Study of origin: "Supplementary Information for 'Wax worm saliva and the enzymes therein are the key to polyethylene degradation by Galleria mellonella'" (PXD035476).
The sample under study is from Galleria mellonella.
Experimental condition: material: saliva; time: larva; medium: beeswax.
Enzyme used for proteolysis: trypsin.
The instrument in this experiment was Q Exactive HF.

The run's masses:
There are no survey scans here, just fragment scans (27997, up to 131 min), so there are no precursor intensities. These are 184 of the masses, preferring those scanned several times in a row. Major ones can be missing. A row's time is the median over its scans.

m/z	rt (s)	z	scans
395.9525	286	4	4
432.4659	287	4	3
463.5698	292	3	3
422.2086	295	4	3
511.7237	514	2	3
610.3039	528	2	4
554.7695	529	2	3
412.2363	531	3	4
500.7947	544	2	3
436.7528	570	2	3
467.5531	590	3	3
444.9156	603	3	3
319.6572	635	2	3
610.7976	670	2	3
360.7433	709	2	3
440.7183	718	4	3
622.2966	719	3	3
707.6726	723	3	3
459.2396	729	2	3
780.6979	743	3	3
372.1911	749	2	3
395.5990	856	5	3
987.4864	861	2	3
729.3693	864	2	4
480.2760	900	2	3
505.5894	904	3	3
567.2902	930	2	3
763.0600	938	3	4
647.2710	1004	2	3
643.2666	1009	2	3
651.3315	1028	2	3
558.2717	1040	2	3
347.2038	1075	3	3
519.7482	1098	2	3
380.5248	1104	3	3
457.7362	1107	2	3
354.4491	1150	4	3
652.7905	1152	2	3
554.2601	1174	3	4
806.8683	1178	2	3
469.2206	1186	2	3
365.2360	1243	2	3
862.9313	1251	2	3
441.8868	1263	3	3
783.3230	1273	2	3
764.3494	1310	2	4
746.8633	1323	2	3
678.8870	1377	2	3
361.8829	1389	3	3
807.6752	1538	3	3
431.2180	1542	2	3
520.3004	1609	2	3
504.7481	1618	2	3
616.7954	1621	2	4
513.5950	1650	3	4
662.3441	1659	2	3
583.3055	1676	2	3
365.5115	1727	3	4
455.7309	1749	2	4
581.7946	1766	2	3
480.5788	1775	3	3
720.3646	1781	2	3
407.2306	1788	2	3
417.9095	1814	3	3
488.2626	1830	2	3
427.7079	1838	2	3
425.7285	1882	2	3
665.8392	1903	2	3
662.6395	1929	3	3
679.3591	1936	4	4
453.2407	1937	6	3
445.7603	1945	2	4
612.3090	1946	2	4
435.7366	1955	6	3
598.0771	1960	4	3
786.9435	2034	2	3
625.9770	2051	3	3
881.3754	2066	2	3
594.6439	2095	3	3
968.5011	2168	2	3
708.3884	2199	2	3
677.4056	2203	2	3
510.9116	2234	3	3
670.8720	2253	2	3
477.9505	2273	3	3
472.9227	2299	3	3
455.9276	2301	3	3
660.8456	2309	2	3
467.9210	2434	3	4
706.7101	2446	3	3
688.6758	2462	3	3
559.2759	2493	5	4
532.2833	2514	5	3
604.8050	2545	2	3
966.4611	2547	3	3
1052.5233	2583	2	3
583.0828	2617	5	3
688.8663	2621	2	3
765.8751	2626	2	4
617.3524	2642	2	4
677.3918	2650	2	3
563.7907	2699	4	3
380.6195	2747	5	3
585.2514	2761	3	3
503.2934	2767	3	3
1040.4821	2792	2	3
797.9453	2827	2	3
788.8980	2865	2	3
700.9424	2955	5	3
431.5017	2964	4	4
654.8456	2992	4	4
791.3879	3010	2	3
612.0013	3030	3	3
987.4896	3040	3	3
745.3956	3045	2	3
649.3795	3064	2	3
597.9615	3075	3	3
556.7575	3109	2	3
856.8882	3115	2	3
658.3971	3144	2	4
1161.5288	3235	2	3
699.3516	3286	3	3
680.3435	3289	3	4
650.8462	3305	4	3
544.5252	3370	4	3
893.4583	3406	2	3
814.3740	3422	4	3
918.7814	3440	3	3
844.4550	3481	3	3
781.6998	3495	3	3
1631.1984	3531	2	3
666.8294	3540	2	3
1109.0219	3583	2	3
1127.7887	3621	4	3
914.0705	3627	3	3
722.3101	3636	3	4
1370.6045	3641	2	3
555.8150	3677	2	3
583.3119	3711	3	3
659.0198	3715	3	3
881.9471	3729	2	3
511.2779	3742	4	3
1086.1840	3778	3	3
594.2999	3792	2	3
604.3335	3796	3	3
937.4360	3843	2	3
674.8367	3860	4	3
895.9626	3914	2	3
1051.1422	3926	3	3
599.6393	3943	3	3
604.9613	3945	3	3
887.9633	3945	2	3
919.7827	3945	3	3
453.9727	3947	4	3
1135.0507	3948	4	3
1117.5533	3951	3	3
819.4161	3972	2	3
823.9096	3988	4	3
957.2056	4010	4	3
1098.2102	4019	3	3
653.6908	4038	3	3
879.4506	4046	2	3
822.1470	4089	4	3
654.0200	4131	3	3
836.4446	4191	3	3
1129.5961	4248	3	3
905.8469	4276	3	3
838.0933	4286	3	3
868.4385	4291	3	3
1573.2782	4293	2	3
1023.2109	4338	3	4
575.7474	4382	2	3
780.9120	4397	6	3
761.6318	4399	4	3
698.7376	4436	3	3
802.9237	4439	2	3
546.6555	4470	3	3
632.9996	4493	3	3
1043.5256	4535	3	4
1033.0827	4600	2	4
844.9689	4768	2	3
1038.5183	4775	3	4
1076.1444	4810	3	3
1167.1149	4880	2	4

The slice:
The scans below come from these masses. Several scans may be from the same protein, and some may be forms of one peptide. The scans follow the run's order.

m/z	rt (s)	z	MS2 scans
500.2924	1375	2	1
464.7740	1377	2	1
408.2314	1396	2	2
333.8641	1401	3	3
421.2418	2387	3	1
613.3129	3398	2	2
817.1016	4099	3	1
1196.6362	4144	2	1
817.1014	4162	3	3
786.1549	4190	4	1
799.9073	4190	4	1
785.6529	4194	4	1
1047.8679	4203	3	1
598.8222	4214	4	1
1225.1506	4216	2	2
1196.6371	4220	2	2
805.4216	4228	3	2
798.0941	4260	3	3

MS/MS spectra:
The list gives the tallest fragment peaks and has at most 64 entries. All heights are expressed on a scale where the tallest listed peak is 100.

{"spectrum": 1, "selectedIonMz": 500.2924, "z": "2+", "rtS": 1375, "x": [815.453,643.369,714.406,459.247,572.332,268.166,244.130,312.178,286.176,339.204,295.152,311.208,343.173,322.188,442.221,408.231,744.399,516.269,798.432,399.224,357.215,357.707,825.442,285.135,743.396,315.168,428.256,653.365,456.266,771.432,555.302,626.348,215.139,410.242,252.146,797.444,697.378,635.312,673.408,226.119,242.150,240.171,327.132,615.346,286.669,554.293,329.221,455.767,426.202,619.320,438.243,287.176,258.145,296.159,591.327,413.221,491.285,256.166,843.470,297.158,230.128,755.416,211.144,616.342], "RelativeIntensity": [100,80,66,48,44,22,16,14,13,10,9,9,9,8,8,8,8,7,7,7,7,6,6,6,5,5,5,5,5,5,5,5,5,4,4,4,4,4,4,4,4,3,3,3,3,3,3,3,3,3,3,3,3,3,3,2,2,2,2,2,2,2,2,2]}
Fragment annotation:
y2 +HR: 312.178
y3 +F: 459.247
y4 +I: 572.332
y4^2: 286.669
y5 +A: 643.369
y5^2: 322.188
y6 +A: 714.406
y6^2: 357.707
y7 +T: 815.453
y7^2: 408.231
b3 +ALT: 286.176
b4 +A: 357.215
b5 +A: 428.256
y2-NH3: 295.152
y3-NH3: 442.221
y4-NH3: 555.302
y5-NH3: 626.348
y6-NH3: 697.378
y7-H2O: 797.444
y7-NH3: 798.432
y7-H2O^2: 399.224
y8-H2O^2: 455.767
b3-H2O: 268.166
b4-H2O: 339.204
b5-H2O: 410.242
a4: 329.221
precursor-H2O^2: 491.285
int LT: 215.139
int TAA-H2O: 226.119
int TAA: 244.130
int AAI: 256.166
int FH: 285.135
First choice: ALTAAIFHR 99%

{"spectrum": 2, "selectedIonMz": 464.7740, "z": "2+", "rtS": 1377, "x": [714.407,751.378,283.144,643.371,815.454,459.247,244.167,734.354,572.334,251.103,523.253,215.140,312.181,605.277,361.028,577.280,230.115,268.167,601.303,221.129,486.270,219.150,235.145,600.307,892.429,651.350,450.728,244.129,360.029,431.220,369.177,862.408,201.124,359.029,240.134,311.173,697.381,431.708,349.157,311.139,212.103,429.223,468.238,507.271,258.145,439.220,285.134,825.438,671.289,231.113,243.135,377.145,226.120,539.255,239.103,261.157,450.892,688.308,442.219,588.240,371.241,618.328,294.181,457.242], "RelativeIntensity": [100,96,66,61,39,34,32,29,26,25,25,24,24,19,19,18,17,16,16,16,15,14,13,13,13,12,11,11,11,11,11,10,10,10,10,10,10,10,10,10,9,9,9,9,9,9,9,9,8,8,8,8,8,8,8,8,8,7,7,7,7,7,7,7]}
Compared with scan 1, the neutral mass is about 71.04 Da lighter. Recurring here: scan 1's y2, y3, y4, y5, y6 and y7. Moved by the same mass: that scan's b3 to 215.140 (b2 here).
Fragment annotation:
y2 +HR: 312.181
y3 +F: 459.247
y4 +I: 572.334
y5 +A: 643.371
y6 +A: 714.407
y7 +T: 815.454
b2 +LT: 215.140
y3-NH3: 442.219
y6-NH3: 697.381
b3-H2O: 268.167
int TAA-H2O: 226.120
int TAA: 244.129
First choice: LTAAIFHR 99%

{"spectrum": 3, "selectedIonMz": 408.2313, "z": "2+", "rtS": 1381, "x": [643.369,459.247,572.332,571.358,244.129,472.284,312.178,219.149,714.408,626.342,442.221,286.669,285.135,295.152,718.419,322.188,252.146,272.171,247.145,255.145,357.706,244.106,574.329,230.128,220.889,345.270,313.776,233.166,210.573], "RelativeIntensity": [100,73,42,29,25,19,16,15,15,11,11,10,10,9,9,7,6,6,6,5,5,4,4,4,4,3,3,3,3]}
Against scan 2, this peptide measures about 113.09 Da lighter. Shared peaks include that scan's y2, y3, y4, y5 and y6.
Fragment annotation:
y2 +HR: 312.178
y3 +F: 459.247
y4 +I: 572.332
y4^2: 286.669
y5 +A: 643.369
y5^2: 322.188
y6 +A: 714.408
y6^2: 357.706
b3 +TAA: 244.129
y2-NH3: 295.152
y3-NH3: 442.221
y5-NH3: 626.342
int FH: 285.135
First choice: TAAIFHR 99%

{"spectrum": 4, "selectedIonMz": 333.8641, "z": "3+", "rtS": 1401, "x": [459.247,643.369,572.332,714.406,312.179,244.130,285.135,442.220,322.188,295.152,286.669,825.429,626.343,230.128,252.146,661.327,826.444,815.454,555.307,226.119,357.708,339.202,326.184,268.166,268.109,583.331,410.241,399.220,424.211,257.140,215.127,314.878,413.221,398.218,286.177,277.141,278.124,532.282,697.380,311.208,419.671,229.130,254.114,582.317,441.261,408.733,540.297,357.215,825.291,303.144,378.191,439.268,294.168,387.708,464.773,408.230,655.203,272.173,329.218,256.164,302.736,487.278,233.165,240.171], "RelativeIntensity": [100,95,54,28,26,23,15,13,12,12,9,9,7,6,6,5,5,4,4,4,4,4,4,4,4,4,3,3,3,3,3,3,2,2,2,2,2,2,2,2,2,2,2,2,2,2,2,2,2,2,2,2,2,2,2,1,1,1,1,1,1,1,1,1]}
The same neutral mass as scan 1, in a different charge state and at about the same time. The peaks in common include that scan's y4, y4^2, y5, y5^2, y6, y6^2, y7 and y7^2.
Fragment annotation:
y2 +HR: 312.179
y3 +F: 459.247
y3^2: 230.128
y4 +I: 572.332
y4^2: 286.669
y5 +A: 643.369
y5^2: 322.188
y6 +A: 714.406
y6^2: 357.708
y7 +T: 815.454
y7^2: 408.230
y8^2 +L: 464.773
b3 +ALT: 286.177
b4 +A: 357.215
y2-H2O: 294.168
y2-NH3: 295.152
y3-NH3: 442.220
y4-NH3: 555.307
y5-NH3: 626.343
y6-NH3: 697.380
b3-H2O: 268.166
b4-H2O: 339.202
b5-H2O: 410.241
a4: 329.218
int TAA-H2O: 226.119
int TAA: 244.130
int AAI: 256.164
int FH-CO: 257.140
int FH: 285.135
int IFH: 398.218
First choice: ALTAAIFHR 99%

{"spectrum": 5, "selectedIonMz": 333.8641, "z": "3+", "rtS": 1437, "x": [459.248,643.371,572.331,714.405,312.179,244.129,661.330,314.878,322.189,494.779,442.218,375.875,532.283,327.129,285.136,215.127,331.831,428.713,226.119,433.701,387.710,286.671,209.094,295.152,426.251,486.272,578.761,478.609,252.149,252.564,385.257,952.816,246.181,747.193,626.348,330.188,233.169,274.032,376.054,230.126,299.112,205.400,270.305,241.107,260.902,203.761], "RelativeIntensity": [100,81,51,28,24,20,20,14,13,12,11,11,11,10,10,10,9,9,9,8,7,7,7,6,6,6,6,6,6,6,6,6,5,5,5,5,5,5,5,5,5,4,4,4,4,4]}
Same precursor as scan 4. Shared peaks include scan 4's y2, y3, y3^2, y4, y4^2, y5, y5^2 and y6.
Fragment annotation:
y2 +HR: 312.179
y3 +F: 459.248
y3^2: 230.126
y4 +I: 572.331
y4^2: 286.671
y5 +A: 643.371
y5^2: 322.189
y6 +A: 714.405
y2-NH3: 295.152
y3-NH3: 442.218
y5-NH3: 626.348
int TAA-H2O: 226.119
int TAA: 244.129
int FH: 285.136
First choice: ALTAAIFHR 99%

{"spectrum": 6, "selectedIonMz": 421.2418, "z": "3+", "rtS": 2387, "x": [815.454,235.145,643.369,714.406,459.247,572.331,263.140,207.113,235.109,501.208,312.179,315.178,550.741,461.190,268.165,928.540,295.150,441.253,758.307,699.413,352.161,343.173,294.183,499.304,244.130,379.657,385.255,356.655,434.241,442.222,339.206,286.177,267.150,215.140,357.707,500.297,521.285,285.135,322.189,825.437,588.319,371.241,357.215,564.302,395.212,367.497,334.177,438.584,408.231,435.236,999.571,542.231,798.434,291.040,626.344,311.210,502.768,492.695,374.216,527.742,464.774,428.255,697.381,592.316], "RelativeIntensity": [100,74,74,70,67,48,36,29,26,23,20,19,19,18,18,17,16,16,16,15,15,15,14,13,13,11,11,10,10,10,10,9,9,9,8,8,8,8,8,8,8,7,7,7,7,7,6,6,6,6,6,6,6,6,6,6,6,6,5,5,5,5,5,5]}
Compared with scan 4, the neutral mass is about 262.13 Da heavier. Recurring here: that scan's y4, y5, y5^2, y6, y6^2, y7, y7^2 and y8^2.
Fragment annotation:
y2 +HR: 312.179
y3 +F: 459.247
y4 +I: 572.331
y5 +A: 643.369
y5^2: 322.189
y6 +A: 714.406
y6^2: 357.707
y7 +T: 815.454
y7^2: 408.231
y8 +L: 928.540
y8^2: 464.774
y9 +A: 999.571
y9^2: 500.297
b2 +VY: 263.140
b3 +A: 334.177
y2-NH3: 295.150
y3-NH3: 442.222
y5-NH3: 626.344
y6-NH3: 697.381
y7-NH3: 798.434
a2: 235.145
int YA-CO: 207.113
int LT: 215.140
int YA: 235.109
int TAA: 244.130
int ALT-H2O: 268.165
int FH: 285.135
int ALT: 286.177
int ALTA: 357.215
First choice: VYALTAAIFHR 99%

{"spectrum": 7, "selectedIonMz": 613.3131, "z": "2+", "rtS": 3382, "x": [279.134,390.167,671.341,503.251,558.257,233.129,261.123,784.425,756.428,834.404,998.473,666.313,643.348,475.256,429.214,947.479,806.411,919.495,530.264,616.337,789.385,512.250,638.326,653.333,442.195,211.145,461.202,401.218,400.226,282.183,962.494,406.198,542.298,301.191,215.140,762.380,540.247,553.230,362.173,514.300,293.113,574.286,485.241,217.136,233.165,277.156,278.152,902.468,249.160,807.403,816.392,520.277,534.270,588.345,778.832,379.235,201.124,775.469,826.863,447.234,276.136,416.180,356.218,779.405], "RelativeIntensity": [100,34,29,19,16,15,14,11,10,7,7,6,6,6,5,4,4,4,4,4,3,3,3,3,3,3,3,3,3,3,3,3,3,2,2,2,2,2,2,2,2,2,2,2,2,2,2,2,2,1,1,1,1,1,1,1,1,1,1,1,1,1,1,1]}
Fragment annotation:
y2 +PY: 279.134
y3 +Y: 442.195
b2 +IP: 211.145
b3 +A: 282.183
b4 +P: 379.235
b5 +Y: 542.298
b6 +E: 671.341
b7 +I: 784.425
y2-H2O: 261.123
y5-H2O: 666.313
b6-H2O: 653.333
a5: 514.300
a6: 643.348
a7: 756.428
int IY-CO: 249.160
int IY: 277.156
int YE: 293.113
int PYE: 390.167
int YEI: 406.198
int PAPY: 429.214
int APYE: 461.202
int PYEI: 503.251
int PAPYE: 558.257
First choice: IPAPYEIYPY 99%

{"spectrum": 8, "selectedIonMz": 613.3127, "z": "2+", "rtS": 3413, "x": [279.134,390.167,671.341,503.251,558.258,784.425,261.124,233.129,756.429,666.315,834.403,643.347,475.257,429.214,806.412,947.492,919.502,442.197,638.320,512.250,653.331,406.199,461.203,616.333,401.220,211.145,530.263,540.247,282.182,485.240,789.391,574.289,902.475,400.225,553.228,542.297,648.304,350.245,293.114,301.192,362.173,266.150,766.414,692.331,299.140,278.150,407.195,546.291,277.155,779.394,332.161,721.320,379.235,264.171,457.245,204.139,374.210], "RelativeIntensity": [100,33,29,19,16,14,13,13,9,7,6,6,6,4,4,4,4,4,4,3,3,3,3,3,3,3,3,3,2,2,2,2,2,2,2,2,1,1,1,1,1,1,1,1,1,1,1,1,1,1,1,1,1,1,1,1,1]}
Same precursor as scan 7. Recurring here: that scan's b2, b3, b4, b5, b6, b7, y2 and y3.
Fragment annotation:
y2 +PY: 279.134
y3 +Y: 442.197
b2 +IP: 211.145
b3 +A: 282.182
b4 +P: 379.235
b5 +Y: 542.297
b6 +E: 671.341
b7 +I: 784.425
b8 +Y: 947.492
y2-H2O: 261.124
y5-H2O: 666.315
b3-H2O: 264.171
b6-H2O: 653.331
b7-H2O: 766.414
a6: 643.347
a7: 756.429
int PAP: 266.150
int IY: 277.155
int YE: 293.114
int APY: 332.161
int IYP: 374.210
int PYE: 390.167
int YEI: 406.199
int PAPY: 429.214
int APYE: 461.203
int PYEI: 503.251
int PAPYE: 558.258
First choice: IPAPYEIYPY 99%

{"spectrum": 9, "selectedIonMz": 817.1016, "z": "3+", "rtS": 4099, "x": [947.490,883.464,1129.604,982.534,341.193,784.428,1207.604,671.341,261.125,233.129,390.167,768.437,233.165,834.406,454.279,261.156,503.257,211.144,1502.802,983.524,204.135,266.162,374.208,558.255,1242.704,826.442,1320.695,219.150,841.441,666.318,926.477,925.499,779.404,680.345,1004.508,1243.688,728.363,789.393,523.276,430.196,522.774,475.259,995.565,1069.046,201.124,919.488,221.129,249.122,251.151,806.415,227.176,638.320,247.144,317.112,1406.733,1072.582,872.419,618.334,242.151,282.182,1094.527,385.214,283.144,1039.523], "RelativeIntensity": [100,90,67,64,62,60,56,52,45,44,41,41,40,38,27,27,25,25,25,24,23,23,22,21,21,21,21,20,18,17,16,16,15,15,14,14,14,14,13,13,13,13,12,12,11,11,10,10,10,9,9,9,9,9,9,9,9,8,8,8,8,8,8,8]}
Compared with scan 7, this peptide measures about 1223.67 Da heavier. The peaks in common include that scan's b2, b3, b6 and b7. Moved by the same mass: that scan's y2 to 1502.802 (y12 here).
Fragment annotation:
y1 +K[Carbamidomethyl]: 204.135
y2 +H: 341.193
y3 +L: 454.279
y6 +SNI: 768.437
y7 +D: 883.464
y8 +V: 982.534
y9 +F: 1129.604
y12 +PYL: 1502.802
y19^3: 779.404
b2 +IP: 211.144
b3 +A: 282.182
b6 +PYE: 671.341
b7 +I: 784.428
b8 +Y: 947.490
b10 +PY: 1207.604
b11 +L: 1320.695
a8: 919.488
int FV-CO: 219.150
int IL: 227.176
int PY-CO: 233.129
int FV: 247.144
int LH: 251.151
int PY: 261.125
int DSN: 317.112
int IYP: 374.208
int PYE: 390.167
int DSNI: 430.196
int LFVD: 475.259
int PAPYE: 558.255
int PYEIY: 666.318
First choice: IPAPYEIYPYLFVDSNILHK[Carbamidomethyl] 65%; or IPAPYEIYPYLFVDSNILH[Carbamidomethyl]K 10%
The site of the modification is ambiguous.

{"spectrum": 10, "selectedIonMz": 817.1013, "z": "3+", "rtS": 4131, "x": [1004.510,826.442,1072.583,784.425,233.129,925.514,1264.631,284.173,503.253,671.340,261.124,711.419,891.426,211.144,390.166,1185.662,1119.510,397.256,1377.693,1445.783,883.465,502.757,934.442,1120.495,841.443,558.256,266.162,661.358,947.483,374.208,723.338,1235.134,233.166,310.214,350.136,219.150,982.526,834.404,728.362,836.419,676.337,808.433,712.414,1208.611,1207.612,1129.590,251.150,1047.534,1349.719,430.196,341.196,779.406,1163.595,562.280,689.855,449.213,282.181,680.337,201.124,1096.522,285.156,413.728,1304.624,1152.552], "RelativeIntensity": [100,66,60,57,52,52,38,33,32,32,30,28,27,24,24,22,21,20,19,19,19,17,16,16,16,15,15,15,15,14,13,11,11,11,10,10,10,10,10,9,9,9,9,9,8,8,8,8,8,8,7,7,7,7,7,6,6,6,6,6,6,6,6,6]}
Fragment annotation:
y2 +HK: 284.173
y3 +L: 397.256
y6 +SNI: 711.419
y7 +D: 826.442
y7^2: 413.728
y8 +V: 925.514
y9 +F: 1072.583
y10 +L: 1185.662
y12 +PY: 1445.783
y19^3: 779.406
b2 +IP: 211.144
b3 +A: 282.181
b6 +PYE[Carbamidomethyl]: 728.362
b7 +I: 841.443
b8 +Y: 1004.510
b10 +PY: 1264.631
b11 +L: 1377.693
y2-H2O: 266.162
y7-H2O: 808.433
a11: 1349.719
int PY-CO: 233.129
int LH: 251.150
int PY: 261.124
int YE[Carbamidomethyl]: 350.136
int IYP: 374.208
int DSNI: 430.196
int PYE[Carbamidomethyl]IY: 723.338
First choice: IPAPYE[Carbamidomethyl]IYPYLFVDSNILHK 70%

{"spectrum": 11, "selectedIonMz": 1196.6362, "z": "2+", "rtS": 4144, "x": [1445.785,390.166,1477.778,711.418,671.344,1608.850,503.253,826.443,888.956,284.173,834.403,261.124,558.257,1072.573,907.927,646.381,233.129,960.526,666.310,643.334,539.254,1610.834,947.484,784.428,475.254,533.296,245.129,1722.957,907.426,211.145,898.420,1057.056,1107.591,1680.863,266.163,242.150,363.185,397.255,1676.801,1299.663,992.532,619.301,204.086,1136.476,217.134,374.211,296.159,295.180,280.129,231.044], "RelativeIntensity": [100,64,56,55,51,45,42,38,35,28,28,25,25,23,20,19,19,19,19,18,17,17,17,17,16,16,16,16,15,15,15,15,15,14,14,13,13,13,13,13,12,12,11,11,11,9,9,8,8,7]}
Against scan 7, this peptide measures about 1166.65 Da heavier. Recurring here: that scan's b2, b6 and b7. Shifted by that mass: that scan's y2 to 1445.785 (y12 here), y3 to 1608.850 (y13 here).
Fragment annotation:
y2 +HK: 284.173
y3 +L: 397.255
y6 +SNI: 711.418
y7 +D: 826.443
y9 +FV: 1072.573
y12 +PYL: 1445.785
y13 +Y: 1608.850
b2 +IP: 211.145
b6: 671.344
b7 +I: 784.428
b8 +Y: 947.484
y2-H2O: 266.163
int IYP: 374.211
int PYE: 390.166
int LFVD: 475.254
int PYEI: 503.253
int PAPYE: 558.257
First choice: IPAPYEIYPYLFVDSNILHK 90%

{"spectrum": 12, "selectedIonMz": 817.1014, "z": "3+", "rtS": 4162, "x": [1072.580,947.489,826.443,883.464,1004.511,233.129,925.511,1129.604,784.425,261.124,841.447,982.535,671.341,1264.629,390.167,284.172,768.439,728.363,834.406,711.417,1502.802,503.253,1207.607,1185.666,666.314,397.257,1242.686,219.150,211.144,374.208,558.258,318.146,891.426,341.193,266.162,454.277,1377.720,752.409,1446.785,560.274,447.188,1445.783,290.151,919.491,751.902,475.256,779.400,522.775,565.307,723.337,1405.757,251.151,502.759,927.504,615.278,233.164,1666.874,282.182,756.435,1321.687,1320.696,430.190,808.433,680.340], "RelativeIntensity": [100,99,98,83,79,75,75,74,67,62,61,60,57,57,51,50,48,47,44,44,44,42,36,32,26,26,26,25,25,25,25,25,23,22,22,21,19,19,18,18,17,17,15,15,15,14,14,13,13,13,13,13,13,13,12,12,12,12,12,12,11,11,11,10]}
Fragment annotation:
y2 +HK: 284.172
y3 +L: 397.257
y6 +SNI: 711.417
y7 +D[Carbamidomethyl]: 883.464
y8 +V: 982.535
y9 +F: 1129.604
y9^2: 565.307
y10 +L: 1242.686
y11 +Y: 1405.757
y12 +P: 1502.802
y12^2: 751.902
y19^3: 779.400
b2 +IP: 211.144
b3 +A: 282.182
b6 +PYE: 671.341
b7 +I: 784.425
b8 +Y: 947.489
b10 +PY: 1207.607
b11 +L: 1320.696
y2-H2O: 266.162
a7: 756.435
a8: 919.491
int IYP: 374.208
int PYE: 390.167
int PYEI: 503.253
int PAPYE: 558.258
int PYEIY: 666.314
y12^2 iso1: 752.409
First choice: IPAPYEIYPYLFVD[Carbamidomethyl]SNILHK 50%

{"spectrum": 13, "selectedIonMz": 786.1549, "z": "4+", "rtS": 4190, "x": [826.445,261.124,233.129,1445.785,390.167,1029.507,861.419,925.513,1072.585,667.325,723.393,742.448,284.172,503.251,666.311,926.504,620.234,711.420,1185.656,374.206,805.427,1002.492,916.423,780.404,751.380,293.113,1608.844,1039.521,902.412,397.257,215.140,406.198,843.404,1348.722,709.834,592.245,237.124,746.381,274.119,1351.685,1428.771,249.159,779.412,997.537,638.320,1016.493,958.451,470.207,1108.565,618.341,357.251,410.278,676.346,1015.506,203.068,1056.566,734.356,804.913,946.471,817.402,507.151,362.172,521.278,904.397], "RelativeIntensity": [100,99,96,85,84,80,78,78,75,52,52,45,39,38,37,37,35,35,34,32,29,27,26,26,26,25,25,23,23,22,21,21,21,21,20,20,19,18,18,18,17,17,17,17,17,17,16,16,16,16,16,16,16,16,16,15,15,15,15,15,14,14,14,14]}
Fragment annotation:
y2 +HK: 284.172
y3 +L: 397.257
y6 +SNI: 711.420
y7 +D: 826.445
y8 +V: 925.513
y9 +F: 1072.585
y10 +L: 1185.656
y11 +Y: 1348.722
y12 +P: 1445.785
y12^2: 723.393
y13 +Y: 1608.844
y13^2: 804.913
y24^3: 926.504
b2 +SD: 203.068
b5 +C[Carbamidomethyl]SG: 507.151
b6 +I: 620.234
b8 +KI: 861.419
b10 +PA: 1029.507
b13^2 +PYE: 709.834
y12-NH3: 1428.771
b8-H2O: 843.404
b11-H2O: 1108.565
a6: 592.245
int PY-CO: 233.129
int PY: 261.124
int YE: 293.113
int FVD: 362.172
int IYP: 374.206
int PYE: 390.167
int YEI: 406.198
int KIPA: 410.278
int PYEI: 503.251
int PYLF: 521.278
int PYEIY: 666.311
First choice: SDC[Carbamidomethyl]SGIKIPAPYEIYPYLFVDSNILHK isolated at M+2 99%

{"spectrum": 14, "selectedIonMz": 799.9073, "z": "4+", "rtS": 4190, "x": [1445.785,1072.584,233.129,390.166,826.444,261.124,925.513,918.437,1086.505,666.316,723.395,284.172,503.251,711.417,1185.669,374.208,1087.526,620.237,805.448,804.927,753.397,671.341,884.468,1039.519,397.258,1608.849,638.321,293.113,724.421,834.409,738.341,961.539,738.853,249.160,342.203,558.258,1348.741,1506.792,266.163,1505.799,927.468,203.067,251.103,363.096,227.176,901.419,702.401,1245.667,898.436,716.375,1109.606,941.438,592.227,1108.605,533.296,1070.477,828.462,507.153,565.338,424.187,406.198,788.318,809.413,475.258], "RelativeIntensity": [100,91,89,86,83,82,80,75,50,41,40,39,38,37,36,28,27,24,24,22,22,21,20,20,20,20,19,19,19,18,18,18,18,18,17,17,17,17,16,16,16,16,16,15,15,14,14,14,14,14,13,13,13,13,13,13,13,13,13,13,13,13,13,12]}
Relative to scan 11, the neutral mass is about 804.34 Da heavier. The peaks in common include that scan's y2, y3, y6, y7, y9, y12 and y13.
Fragment annotation:
y2 +HK: 284.172
y3 +L: 397.258
y6 +SNI: 711.417
y7 +D: 826.444
y8 +V: 925.513
y9 +F: 1072.584
y10 +L: 1185.669
y11 +Y: 1348.741
y12 +P: 1445.785
y12^2: 723.395
y13 +Y: 1608.849
y13^2: 804.927
b2 +SD: 203.067
b3 +C[Carbamidomethyl]: 363.096
b5 +SG: 507.153
b6 +I: 620.237
b8 +K[Carbamidomethyl]I: 918.437
b13^2: 738.341
y2-H2O: 266.163
y7-NH3: 809.413
b8-NH3: 901.419
int IL: 227.176
int PY-CO: 233.129
int PY: 261.124
int YE: 293.113
int IYP: 374.208
int PYE: 390.166
int YEI: 406.198
int YPY: 424.187
int LFVD: 475.258
int PYEI: 503.251
int PAPYE: 558.258
int PYEIY: 666.316
int PAPYEI: 671.341
First choice: SDC[Carbamidomethyl]SGIK[Carbamidomethyl]IPAPYEIYPYLFVDSNILHK 70%

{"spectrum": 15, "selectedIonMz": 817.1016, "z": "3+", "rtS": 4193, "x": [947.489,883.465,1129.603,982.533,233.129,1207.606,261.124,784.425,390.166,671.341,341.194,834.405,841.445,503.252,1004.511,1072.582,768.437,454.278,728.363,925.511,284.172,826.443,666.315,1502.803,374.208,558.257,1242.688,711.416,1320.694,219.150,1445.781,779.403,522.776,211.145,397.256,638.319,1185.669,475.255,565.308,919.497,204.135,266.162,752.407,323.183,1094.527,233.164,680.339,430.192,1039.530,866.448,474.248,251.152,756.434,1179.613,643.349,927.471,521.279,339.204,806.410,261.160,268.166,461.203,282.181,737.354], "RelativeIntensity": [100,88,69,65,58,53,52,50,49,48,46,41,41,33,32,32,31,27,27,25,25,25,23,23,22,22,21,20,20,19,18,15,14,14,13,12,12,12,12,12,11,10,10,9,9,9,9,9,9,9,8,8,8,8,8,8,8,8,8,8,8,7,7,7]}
Fragment annotation:
y1 +K[Carbamidomethyl]: 204.135
y2 +H: 341.194
y3 +L: 454.278
y6 +SNI: 768.437
y7 +D: 883.465
y8 +V: 982.533
y9 +F: 1129.603
y9^2: 565.308
y10 +L: 1242.688
y12 +PY: 1502.803
y19^3: 779.403
b2 +IP: 211.145
b3 +A: 282.181
b6 +PYE: 671.341
b7 +I: 784.425
b8 +Y: 947.489
b10 +PY: 1207.606
b11 +L: 1320.694
y2-H2O: 323.183
a6: 643.349
a7: 756.434
a8: 919.497
a10: 1179.613
int PY-CO: 233.129
int LF-CO: 233.164
int LH: 251.152
int PY: 261.124
int LF: 261.160
int IYP: 374.208
int PYE: 390.166
int DSNI: 430.192
int APYE: 461.203
int LFVD: 475.255
int PYEI: 503.252
int PYLF: 521.279
int PAPYE: 558.257
int PYEIY: 666.315
First choice: IPAPYEIYPYLFVDSNILHK[Carbamidomethyl] 45%; or IPAPYEIYPYLFVDSNILH[Carbamidomethyl]K 20%; or IPAPYEIYPYLFVD[Carbamidomethyl]SNILHK 5%
The site of the modification is ambiguous.

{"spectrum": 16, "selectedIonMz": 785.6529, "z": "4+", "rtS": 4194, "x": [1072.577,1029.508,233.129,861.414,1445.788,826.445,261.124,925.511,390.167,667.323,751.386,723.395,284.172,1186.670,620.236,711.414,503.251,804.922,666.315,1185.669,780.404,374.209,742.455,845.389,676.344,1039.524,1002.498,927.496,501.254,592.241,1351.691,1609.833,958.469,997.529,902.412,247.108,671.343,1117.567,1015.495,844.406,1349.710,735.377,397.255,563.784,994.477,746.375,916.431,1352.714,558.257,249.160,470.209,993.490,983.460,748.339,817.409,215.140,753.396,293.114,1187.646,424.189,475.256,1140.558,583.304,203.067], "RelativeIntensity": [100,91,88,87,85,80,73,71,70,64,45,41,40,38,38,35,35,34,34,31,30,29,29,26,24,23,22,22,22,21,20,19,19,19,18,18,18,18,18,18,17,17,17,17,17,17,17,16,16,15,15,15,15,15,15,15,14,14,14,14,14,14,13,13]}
Relative to scan 11, the neutral mass is about 747.32 Da heavier. Shared peaks include that scan's y2, y3, y6, y7, y9 and y12. Moved by the same mass: scan 11's b2 to 958.469 (b9 here).
Fragment annotation:
y2 +HK: 284.172
y3 +L: 397.255
y6 +SNI: 711.414
y7 +D: 826.445
y8 +V: 925.511
y9 +F: 1072.577
y10 +L: 1185.669
y12 +PY: 1445.788
y12^2: 723.395
y13^2 +Y: 804.922
b2 +SD: 203.067
b6: 620.236
b7 +K: 748.339
b8 +I: 861.414
b9 +P: 958.469
b10 +A: 1029.508
b11^2 +P: 563.784
y20-H2O^2: 1187.646
a6: 592.241
int PY-CO: 233.129
int PY: 261.124
int YE: 293.114
int IYP: 374.209
int PYE: 390.167
int YPY: 424.189
int LFVD: 475.256
int PYEI: 503.251
int PAPYE: 558.257
int PYEIY: 666.315
int PAPYEI: 671.343
int PYLFVD: 735.377
y10 iso1: 1186.670
First choice: SDC[Carbamidomethyl]SGIKIPAPYEIYPYLFVDSNILHK 99%

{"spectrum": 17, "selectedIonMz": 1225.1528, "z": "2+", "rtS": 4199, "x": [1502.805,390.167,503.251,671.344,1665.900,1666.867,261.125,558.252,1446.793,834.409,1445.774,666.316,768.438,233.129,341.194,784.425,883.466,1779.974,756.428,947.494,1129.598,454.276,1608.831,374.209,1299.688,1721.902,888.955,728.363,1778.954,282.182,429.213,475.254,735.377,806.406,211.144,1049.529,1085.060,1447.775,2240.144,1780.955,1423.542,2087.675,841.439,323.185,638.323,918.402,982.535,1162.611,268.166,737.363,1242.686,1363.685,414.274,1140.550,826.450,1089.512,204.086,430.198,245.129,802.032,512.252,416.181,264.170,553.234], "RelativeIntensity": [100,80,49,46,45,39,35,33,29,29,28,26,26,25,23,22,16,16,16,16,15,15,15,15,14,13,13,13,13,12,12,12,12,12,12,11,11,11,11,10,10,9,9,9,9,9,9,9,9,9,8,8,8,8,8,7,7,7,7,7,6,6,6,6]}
Compared with scan 11, this peptide measures about 57.03 Da heavier. The peaks in common include scan 11's b2, b6, b7 and b8. Moved by the same mass: scan 11's y3 to 454.276, y6 to 768.438, y7 to 883.466, y9 to 1129.598, y12 to 1502.805.
Fragment annotation:
y2 +H[Carbamidomethyl]K: 341.194
y3 +L: 454.276
y6 +SNI: 768.438
y7 +D: 883.466
y8 +V: 982.535
y9 +F: 1129.598
y10 +L: 1242.686
y12 +PY: 1502.805
y14 +IY: 1778.954
b2 +IP: 211.144
b3 +A: 282.182
b6 +PYE: 671.344
b7 +I: 784.425
b8 +Y: 947.494
y2-H2O: 323.185
b3-H2O: 264.170
a7: 756.428
int IYP: 374.209
int PYE: 390.167
int VDSN: 416.181
int PAPY: 429.213
int DSNI: 430.198
int LFVD: 475.254
int PYEI: 503.251
int PYEIY: 666.316
int PYLFVD: 735.377
First choice: IPAPYEIYPYLFVDSNILH[Carbamidomethyl]K 70%

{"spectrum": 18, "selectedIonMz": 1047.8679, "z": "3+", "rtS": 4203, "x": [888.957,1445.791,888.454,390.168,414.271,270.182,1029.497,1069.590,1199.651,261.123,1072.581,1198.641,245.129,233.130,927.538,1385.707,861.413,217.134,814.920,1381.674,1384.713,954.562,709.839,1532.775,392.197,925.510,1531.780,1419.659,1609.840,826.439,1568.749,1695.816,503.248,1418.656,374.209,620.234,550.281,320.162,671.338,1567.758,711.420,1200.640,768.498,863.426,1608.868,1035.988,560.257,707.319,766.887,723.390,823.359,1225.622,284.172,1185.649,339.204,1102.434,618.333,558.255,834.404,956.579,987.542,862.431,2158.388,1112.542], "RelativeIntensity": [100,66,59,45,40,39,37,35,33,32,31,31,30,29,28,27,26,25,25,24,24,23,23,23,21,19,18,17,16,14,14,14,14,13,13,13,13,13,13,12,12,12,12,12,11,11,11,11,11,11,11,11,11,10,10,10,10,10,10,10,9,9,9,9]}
Fragment annotation:
y2 +HK: 284.172
y6: 711.420
y7 +D: 826.439
y8 +V: 925.510
y9 +F: 1072.581
y10 +L: 1185.649
y12 +PY: 1445.791
y12^2: 723.390
y13 +Y: 1608.868
b6: 620.234
b8 +KI: 861.413
b10 +PA: 1029.497
b13 +PYE: 1418.656
b13^2: 709.839
int IYP: 374.209
int PYE: 390.168
int PYEI: 503.248
int PAPYE: 558.255
int PAPYEI: 671.338
b13 iso1: 1419.659
First choice: SDC[Carbamidomethyl]SGIKIPAPYEIYPYLFVDSNILHK isolated at M+2 90%

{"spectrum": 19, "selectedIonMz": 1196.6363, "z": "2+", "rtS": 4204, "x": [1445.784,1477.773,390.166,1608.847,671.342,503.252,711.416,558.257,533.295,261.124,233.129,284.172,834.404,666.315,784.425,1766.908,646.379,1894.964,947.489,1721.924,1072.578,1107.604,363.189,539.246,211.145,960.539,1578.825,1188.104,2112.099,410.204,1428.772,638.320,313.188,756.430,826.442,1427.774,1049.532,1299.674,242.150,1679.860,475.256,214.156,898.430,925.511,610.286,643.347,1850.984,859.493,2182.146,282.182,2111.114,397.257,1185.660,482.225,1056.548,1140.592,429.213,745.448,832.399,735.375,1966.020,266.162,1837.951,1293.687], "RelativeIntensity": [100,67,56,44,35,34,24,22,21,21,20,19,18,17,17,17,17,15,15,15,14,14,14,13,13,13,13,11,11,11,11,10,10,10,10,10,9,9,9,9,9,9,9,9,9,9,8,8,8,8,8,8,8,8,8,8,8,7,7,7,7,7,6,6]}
Same precursor as scan 11. The peaks in common include scan 11's b8, y2, y3, y6, y7, y9, y12 and y13.
Fragment annotation:
y2 +HK: 284.172
y3 +L: 397.257
y6 +SNI: 711.416
y7 +D: 826.442
y8 +V: 925.511
y9 +F: 1072.578
y10 +L: 1185.660
y12 +PY: 1445.784
y13 +Y: 1608.847
y14 +I: 1721.924
y15 +E: 1850.984
y18 +APY: 2182.146
b2 +IP: 211.145
b3 +A: 282.182
b6 +PYE: 671.342
b7 +I: 784.425
b8 +Y: 947.489
y2-H2O: 266.162
y12-H2O: 1427.774
a6: 643.347
a7: 756.430
int PYE: 390.166
int PAPY: 429.213
int LFVD: 475.256
int PYEI: 503.252
int PAPYE: 558.257
int PYEIY: 666.315
int PYLFVD: 735.375
y12-H2O iso1: 1428.772
First choice: IPAPYEIYPYLFVDSNILHK 99%

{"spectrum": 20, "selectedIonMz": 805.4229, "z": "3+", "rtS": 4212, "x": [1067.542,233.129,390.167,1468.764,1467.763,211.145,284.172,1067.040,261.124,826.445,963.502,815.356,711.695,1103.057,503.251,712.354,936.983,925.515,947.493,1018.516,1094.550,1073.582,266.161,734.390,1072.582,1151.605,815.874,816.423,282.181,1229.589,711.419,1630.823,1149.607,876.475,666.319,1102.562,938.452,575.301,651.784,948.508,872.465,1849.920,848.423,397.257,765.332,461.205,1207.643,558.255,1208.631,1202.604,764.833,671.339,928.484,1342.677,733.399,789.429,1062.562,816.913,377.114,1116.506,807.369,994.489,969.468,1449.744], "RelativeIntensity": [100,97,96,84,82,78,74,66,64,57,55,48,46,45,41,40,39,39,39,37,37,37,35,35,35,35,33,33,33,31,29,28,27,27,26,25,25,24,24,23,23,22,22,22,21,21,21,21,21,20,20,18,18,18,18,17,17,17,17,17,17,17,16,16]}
Fragment annotation: none made
First choice: no reliable match

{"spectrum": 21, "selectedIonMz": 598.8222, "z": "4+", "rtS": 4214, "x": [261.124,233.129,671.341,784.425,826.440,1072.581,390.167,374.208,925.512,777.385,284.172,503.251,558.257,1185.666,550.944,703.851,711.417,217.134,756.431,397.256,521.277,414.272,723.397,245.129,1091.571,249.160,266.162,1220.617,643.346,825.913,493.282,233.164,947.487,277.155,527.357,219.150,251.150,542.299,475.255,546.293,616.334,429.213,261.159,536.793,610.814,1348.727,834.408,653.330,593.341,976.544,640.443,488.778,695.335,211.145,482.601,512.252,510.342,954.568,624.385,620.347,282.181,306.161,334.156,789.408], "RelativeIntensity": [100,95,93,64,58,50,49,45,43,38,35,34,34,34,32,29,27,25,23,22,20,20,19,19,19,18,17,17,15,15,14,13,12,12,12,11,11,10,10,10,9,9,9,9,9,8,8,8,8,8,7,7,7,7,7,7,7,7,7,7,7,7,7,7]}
The same neutral mass as scan 19, in a different charge state and at about the same time. Shared peaks include that scan's b8, y2, y3, y6, y7, y8, y9 and y10.
Fragment annotation:
y2 +HK: 284.172
y3 +L: 397.256
y4 +I: 510.342
y5 +N: 624.385
y6 +S: 711.417
y7 +D: 826.440
y8 +V: 925.512
y9 +F: 1072.581
y9^2: 536.793
y10 +L: 1185.666
y10^2: 593.341
y11 +Y: 1348.727
y12^2 +P: 723.397
y12^3: 482.601
y18^2: 1091.571
b2 +IP: 211.145
b3 +A: 282.181
b5 +PY: 542.299
b6 +E: 671.341
b7 +I: 784.425
b8 +Y: 947.487
y2-H2O: 266.162
b6-H2O: 653.330
a6: 643.346
a7: 756.431
int IYP: 374.208
int PYE: 390.167
int PAPY: 429.213
int LFVD: 475.255
int PYEI: 503.251
int PYLF: 521.277
int PAPYE: 558.257
int PYLFV: 620.347
First choice: IPAPYEIYPYLFVDSNILHK 99%

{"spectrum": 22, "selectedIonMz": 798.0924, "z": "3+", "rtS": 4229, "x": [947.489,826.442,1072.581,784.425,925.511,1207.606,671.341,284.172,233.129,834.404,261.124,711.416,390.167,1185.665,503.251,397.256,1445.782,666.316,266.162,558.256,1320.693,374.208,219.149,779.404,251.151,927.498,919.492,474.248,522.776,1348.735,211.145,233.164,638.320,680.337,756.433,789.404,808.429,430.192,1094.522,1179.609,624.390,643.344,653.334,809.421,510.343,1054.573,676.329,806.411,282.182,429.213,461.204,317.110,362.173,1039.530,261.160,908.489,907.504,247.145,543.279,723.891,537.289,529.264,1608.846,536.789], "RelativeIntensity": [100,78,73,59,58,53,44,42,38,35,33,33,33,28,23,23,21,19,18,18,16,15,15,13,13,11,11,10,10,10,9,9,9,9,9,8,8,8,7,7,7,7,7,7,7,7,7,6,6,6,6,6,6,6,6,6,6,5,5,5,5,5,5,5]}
Same neutral mass as scan 11, at another charge. The peaks in common include that scan's b8, y2, y3, y6, y7, y9, y12 and y13.
Fragment annotation:
y2 +HK: 284.172
y3 +L: 397.256
y4 +I: 510.343
y5 +N: 624.390
y6 +S: 711.416
y7 +D: 826.442
y8 +V: 925.511
y9 +F: 1072.581
y9^2: 536.789
y10 +L: 1185.665
y11 +Y: 1348.735
y12 +P: 1445.782
y13 +Y: 1608.846
b2 +IP: 211.145
b3 +A: 282.182
b6 +PYE: 671.341
b7 +I: 784.425
b8 +Y: 947.489
b10 +PY: 1207.606
b11 +L: 1320.693
y2-H2O: 266.162
y7-H2O: 808.429
y7-NH3: 809.421
y8-H2O: 907.504
y8-NH3: 908.489
y9-H2O: 1054.573
b6-H2O: 653.334
a6: 643.344
a7: 756.433
a8: 919.492
a10: 1179.609
int FV-CO: 219.149
int PY-CO: 233.129
int LF-CO: 233.164
int FV: 247.145
int LH: 251.151
int PY: 261.124
int LF: 261.160
int DSN: 317.110
int FVD: 362.173
int IYP: 374.208
int PYE: 390.167
int PAPY: 429.213
int DSNI: 430.192
int APYE: 461.204
int PYEI: 503.251
int PAPYE: 558.256
int PYEIY: 666.316
y9^2 iso1: 537.289
First choice: IPAPYEIYPYLFVDSNILHK 98%

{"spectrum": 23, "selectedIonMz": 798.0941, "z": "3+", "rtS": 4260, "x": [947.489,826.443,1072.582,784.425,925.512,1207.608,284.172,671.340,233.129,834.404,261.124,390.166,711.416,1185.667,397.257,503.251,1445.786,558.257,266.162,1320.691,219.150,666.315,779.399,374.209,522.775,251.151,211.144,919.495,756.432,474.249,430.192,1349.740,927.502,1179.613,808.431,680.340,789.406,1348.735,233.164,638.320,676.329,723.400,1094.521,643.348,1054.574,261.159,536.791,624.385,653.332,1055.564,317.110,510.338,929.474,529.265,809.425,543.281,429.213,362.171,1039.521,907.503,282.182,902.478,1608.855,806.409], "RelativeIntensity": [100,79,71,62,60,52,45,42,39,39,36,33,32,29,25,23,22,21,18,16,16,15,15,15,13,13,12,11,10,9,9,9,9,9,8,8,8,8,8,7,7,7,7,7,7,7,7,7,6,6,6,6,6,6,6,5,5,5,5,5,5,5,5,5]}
Same neutral mass as scan 21, at another charge. Recurring here: scan 21's y6, y7, y8, y9, y9^2, y10, y11 and y12^2.
Fragment annotation:
y2 +HK: 284.172
y3 +L: 397.257
y4 +I: 510.338
y5 +N: 624.385
y6 +S: 711.416
y7 +D: 826.443
y8 +V: 925.512
y9 +F: 1072.582
y9^2: 536.791
y10 +L: 1185.667
y11 +Y: 1348.735
y12 +P: 1445.786
y12^2: 723.400
y13 +Y: 1608.855
b2 +IP: 211.144
b3 +A: 282.182
b6 +PYE: 671.340
b7 +I: 784.425
b8 +Y: 947.489
b10 +PY: 1207.608
b11 +L: 1320.691
y2-H2O: 266.162
y7-H2O: 808.431
y7-NH3: 809.425
y8-H2O: 907.503
y9-H2O: 1054.574
y9-NH3: 1055.564
b6-H2O: 653.332
b8-H2O: 929.474
a6: 643.348
a7: 756.432
a8: 919.495
a10: 1179.613
int PY-CO: 233.129
int LF-CO: 233.164
int LH: 251.151
int PY: 261.124
int LF: 261.159
int DSN: 317.110
int FVD: 362.171
int IYP: 374.209
int PYE: 390.166
int PAPY: 429.213
int DSNI: 430.192
int PYEI: 503.251
int PAPYE: 558.257
int PYEIY: 666.315
y11 iso1: 1349.740
First choice: IPAPYEIYPYLFVDSNILHK 98%

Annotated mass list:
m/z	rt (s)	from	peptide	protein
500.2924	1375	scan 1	ALTAAIFHR	Basic juvenile hormone-suppressible protein 1 (A0A6J1WF64)
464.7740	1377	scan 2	LTAAIFHR	Basic juvenile hormone-suppressible protein 1 (A0A6J1WF64)
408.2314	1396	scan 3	TAAIFHR	Basic juvenile hormone-suppressible protein 1 (A0A6J1WF64)
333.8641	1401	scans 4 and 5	ALTAAIFHR	Basic juvenile hormone-suppressible protein 1 (A0A6J1WF64)
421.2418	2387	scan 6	VYALTAAIFHR	Basic juvenile hormone-suppressible protein 1 (A0A6J1WF64)
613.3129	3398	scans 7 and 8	IPAPYEIYPY	Basic juvenile hormone-suppressible protein 1 (A0A6J1WF64)
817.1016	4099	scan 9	IPAPYEIYPYLFVDSNILHK[Carbamidomethyl] (uncertain)	Basic juvenile hormone-suppressible protein 1 (A0A6J1WF64), if the peptide is right
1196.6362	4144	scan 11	IPAPYEIYPYLFVDSNILHK	Basic juvenile hormone-suppressible protein 1 (A0A6J1WF64)
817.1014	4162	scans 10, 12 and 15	IPAPYE[Carbamidomethyl]IYPYLFVDSNILHK (uncertain)	Basic juvenile hormone-suppressible protein 1 (A0A6J1WF64), if the peptide is right
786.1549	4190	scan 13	SDC[Carbamidomethyl]SGIKIPAPYEIYPYLFVDSNILHK isolated at M+2	Basic juvenile hormone-suppressible protein 1 (A0A6J1WF64)
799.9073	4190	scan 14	SDC[Carbamidomethyl]SGIK[Carbamidomethyl]IPAPYEIYPYLFVDSNILHK (uncertain)	Basic juvenile hormone-suppressible protein 1 (A0A6J1WF64), if the peptide is right
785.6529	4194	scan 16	SDC[Carbamidomethyl]SGIKIPAPYEIYPYLFVDSNILHK	Basic juvenile hormone-suppressible protein 1 (A0A6J1WF64)
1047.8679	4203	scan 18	SDC[Carbamidomethyl]SGIKIPAPYEIYPYLFVDSNILHK isolated at M+2	Basic juvenile hormone-suppressible protein 1 (A0A6J1WF64)
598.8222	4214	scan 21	IPAPYEIYPYLFVDSNILHK	Basic juvenile hormone-suppressible protein 1 (A0A6J1WF64)
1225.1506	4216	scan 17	IPAPYEIYPYLFVDSNILH[Carbamidomethyl]K (uncertain)	Basic juvenile hormone-suppressible protein 1 (A0A6J1WF64), if the peptide is right
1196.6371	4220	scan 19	IPAPYEIYPYLFVDSNILHK	Basic juvenile hormone-suppressible protein 1 (A0A6J1WF64)
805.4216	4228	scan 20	not assigned	-
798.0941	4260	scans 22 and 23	IPAPYEIYPYLFVDSNILHK	Basic juvenile hormone-suppressible protein 1 (A0A6J1WF64)

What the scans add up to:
- Scans 1, 2, 3, 4, 5, 6, 7, 8, 11, 13, 16, 18, 19, 21, 22 and 23: 7 peptides of Basic juvenile hormone-suppressible protein 1 (LOC113509921, A0A6J1WF64). These scans cover residues 148-185 of its 752 residues. Scans 9, 10, 12, 14, 15 and 17 may belong here too.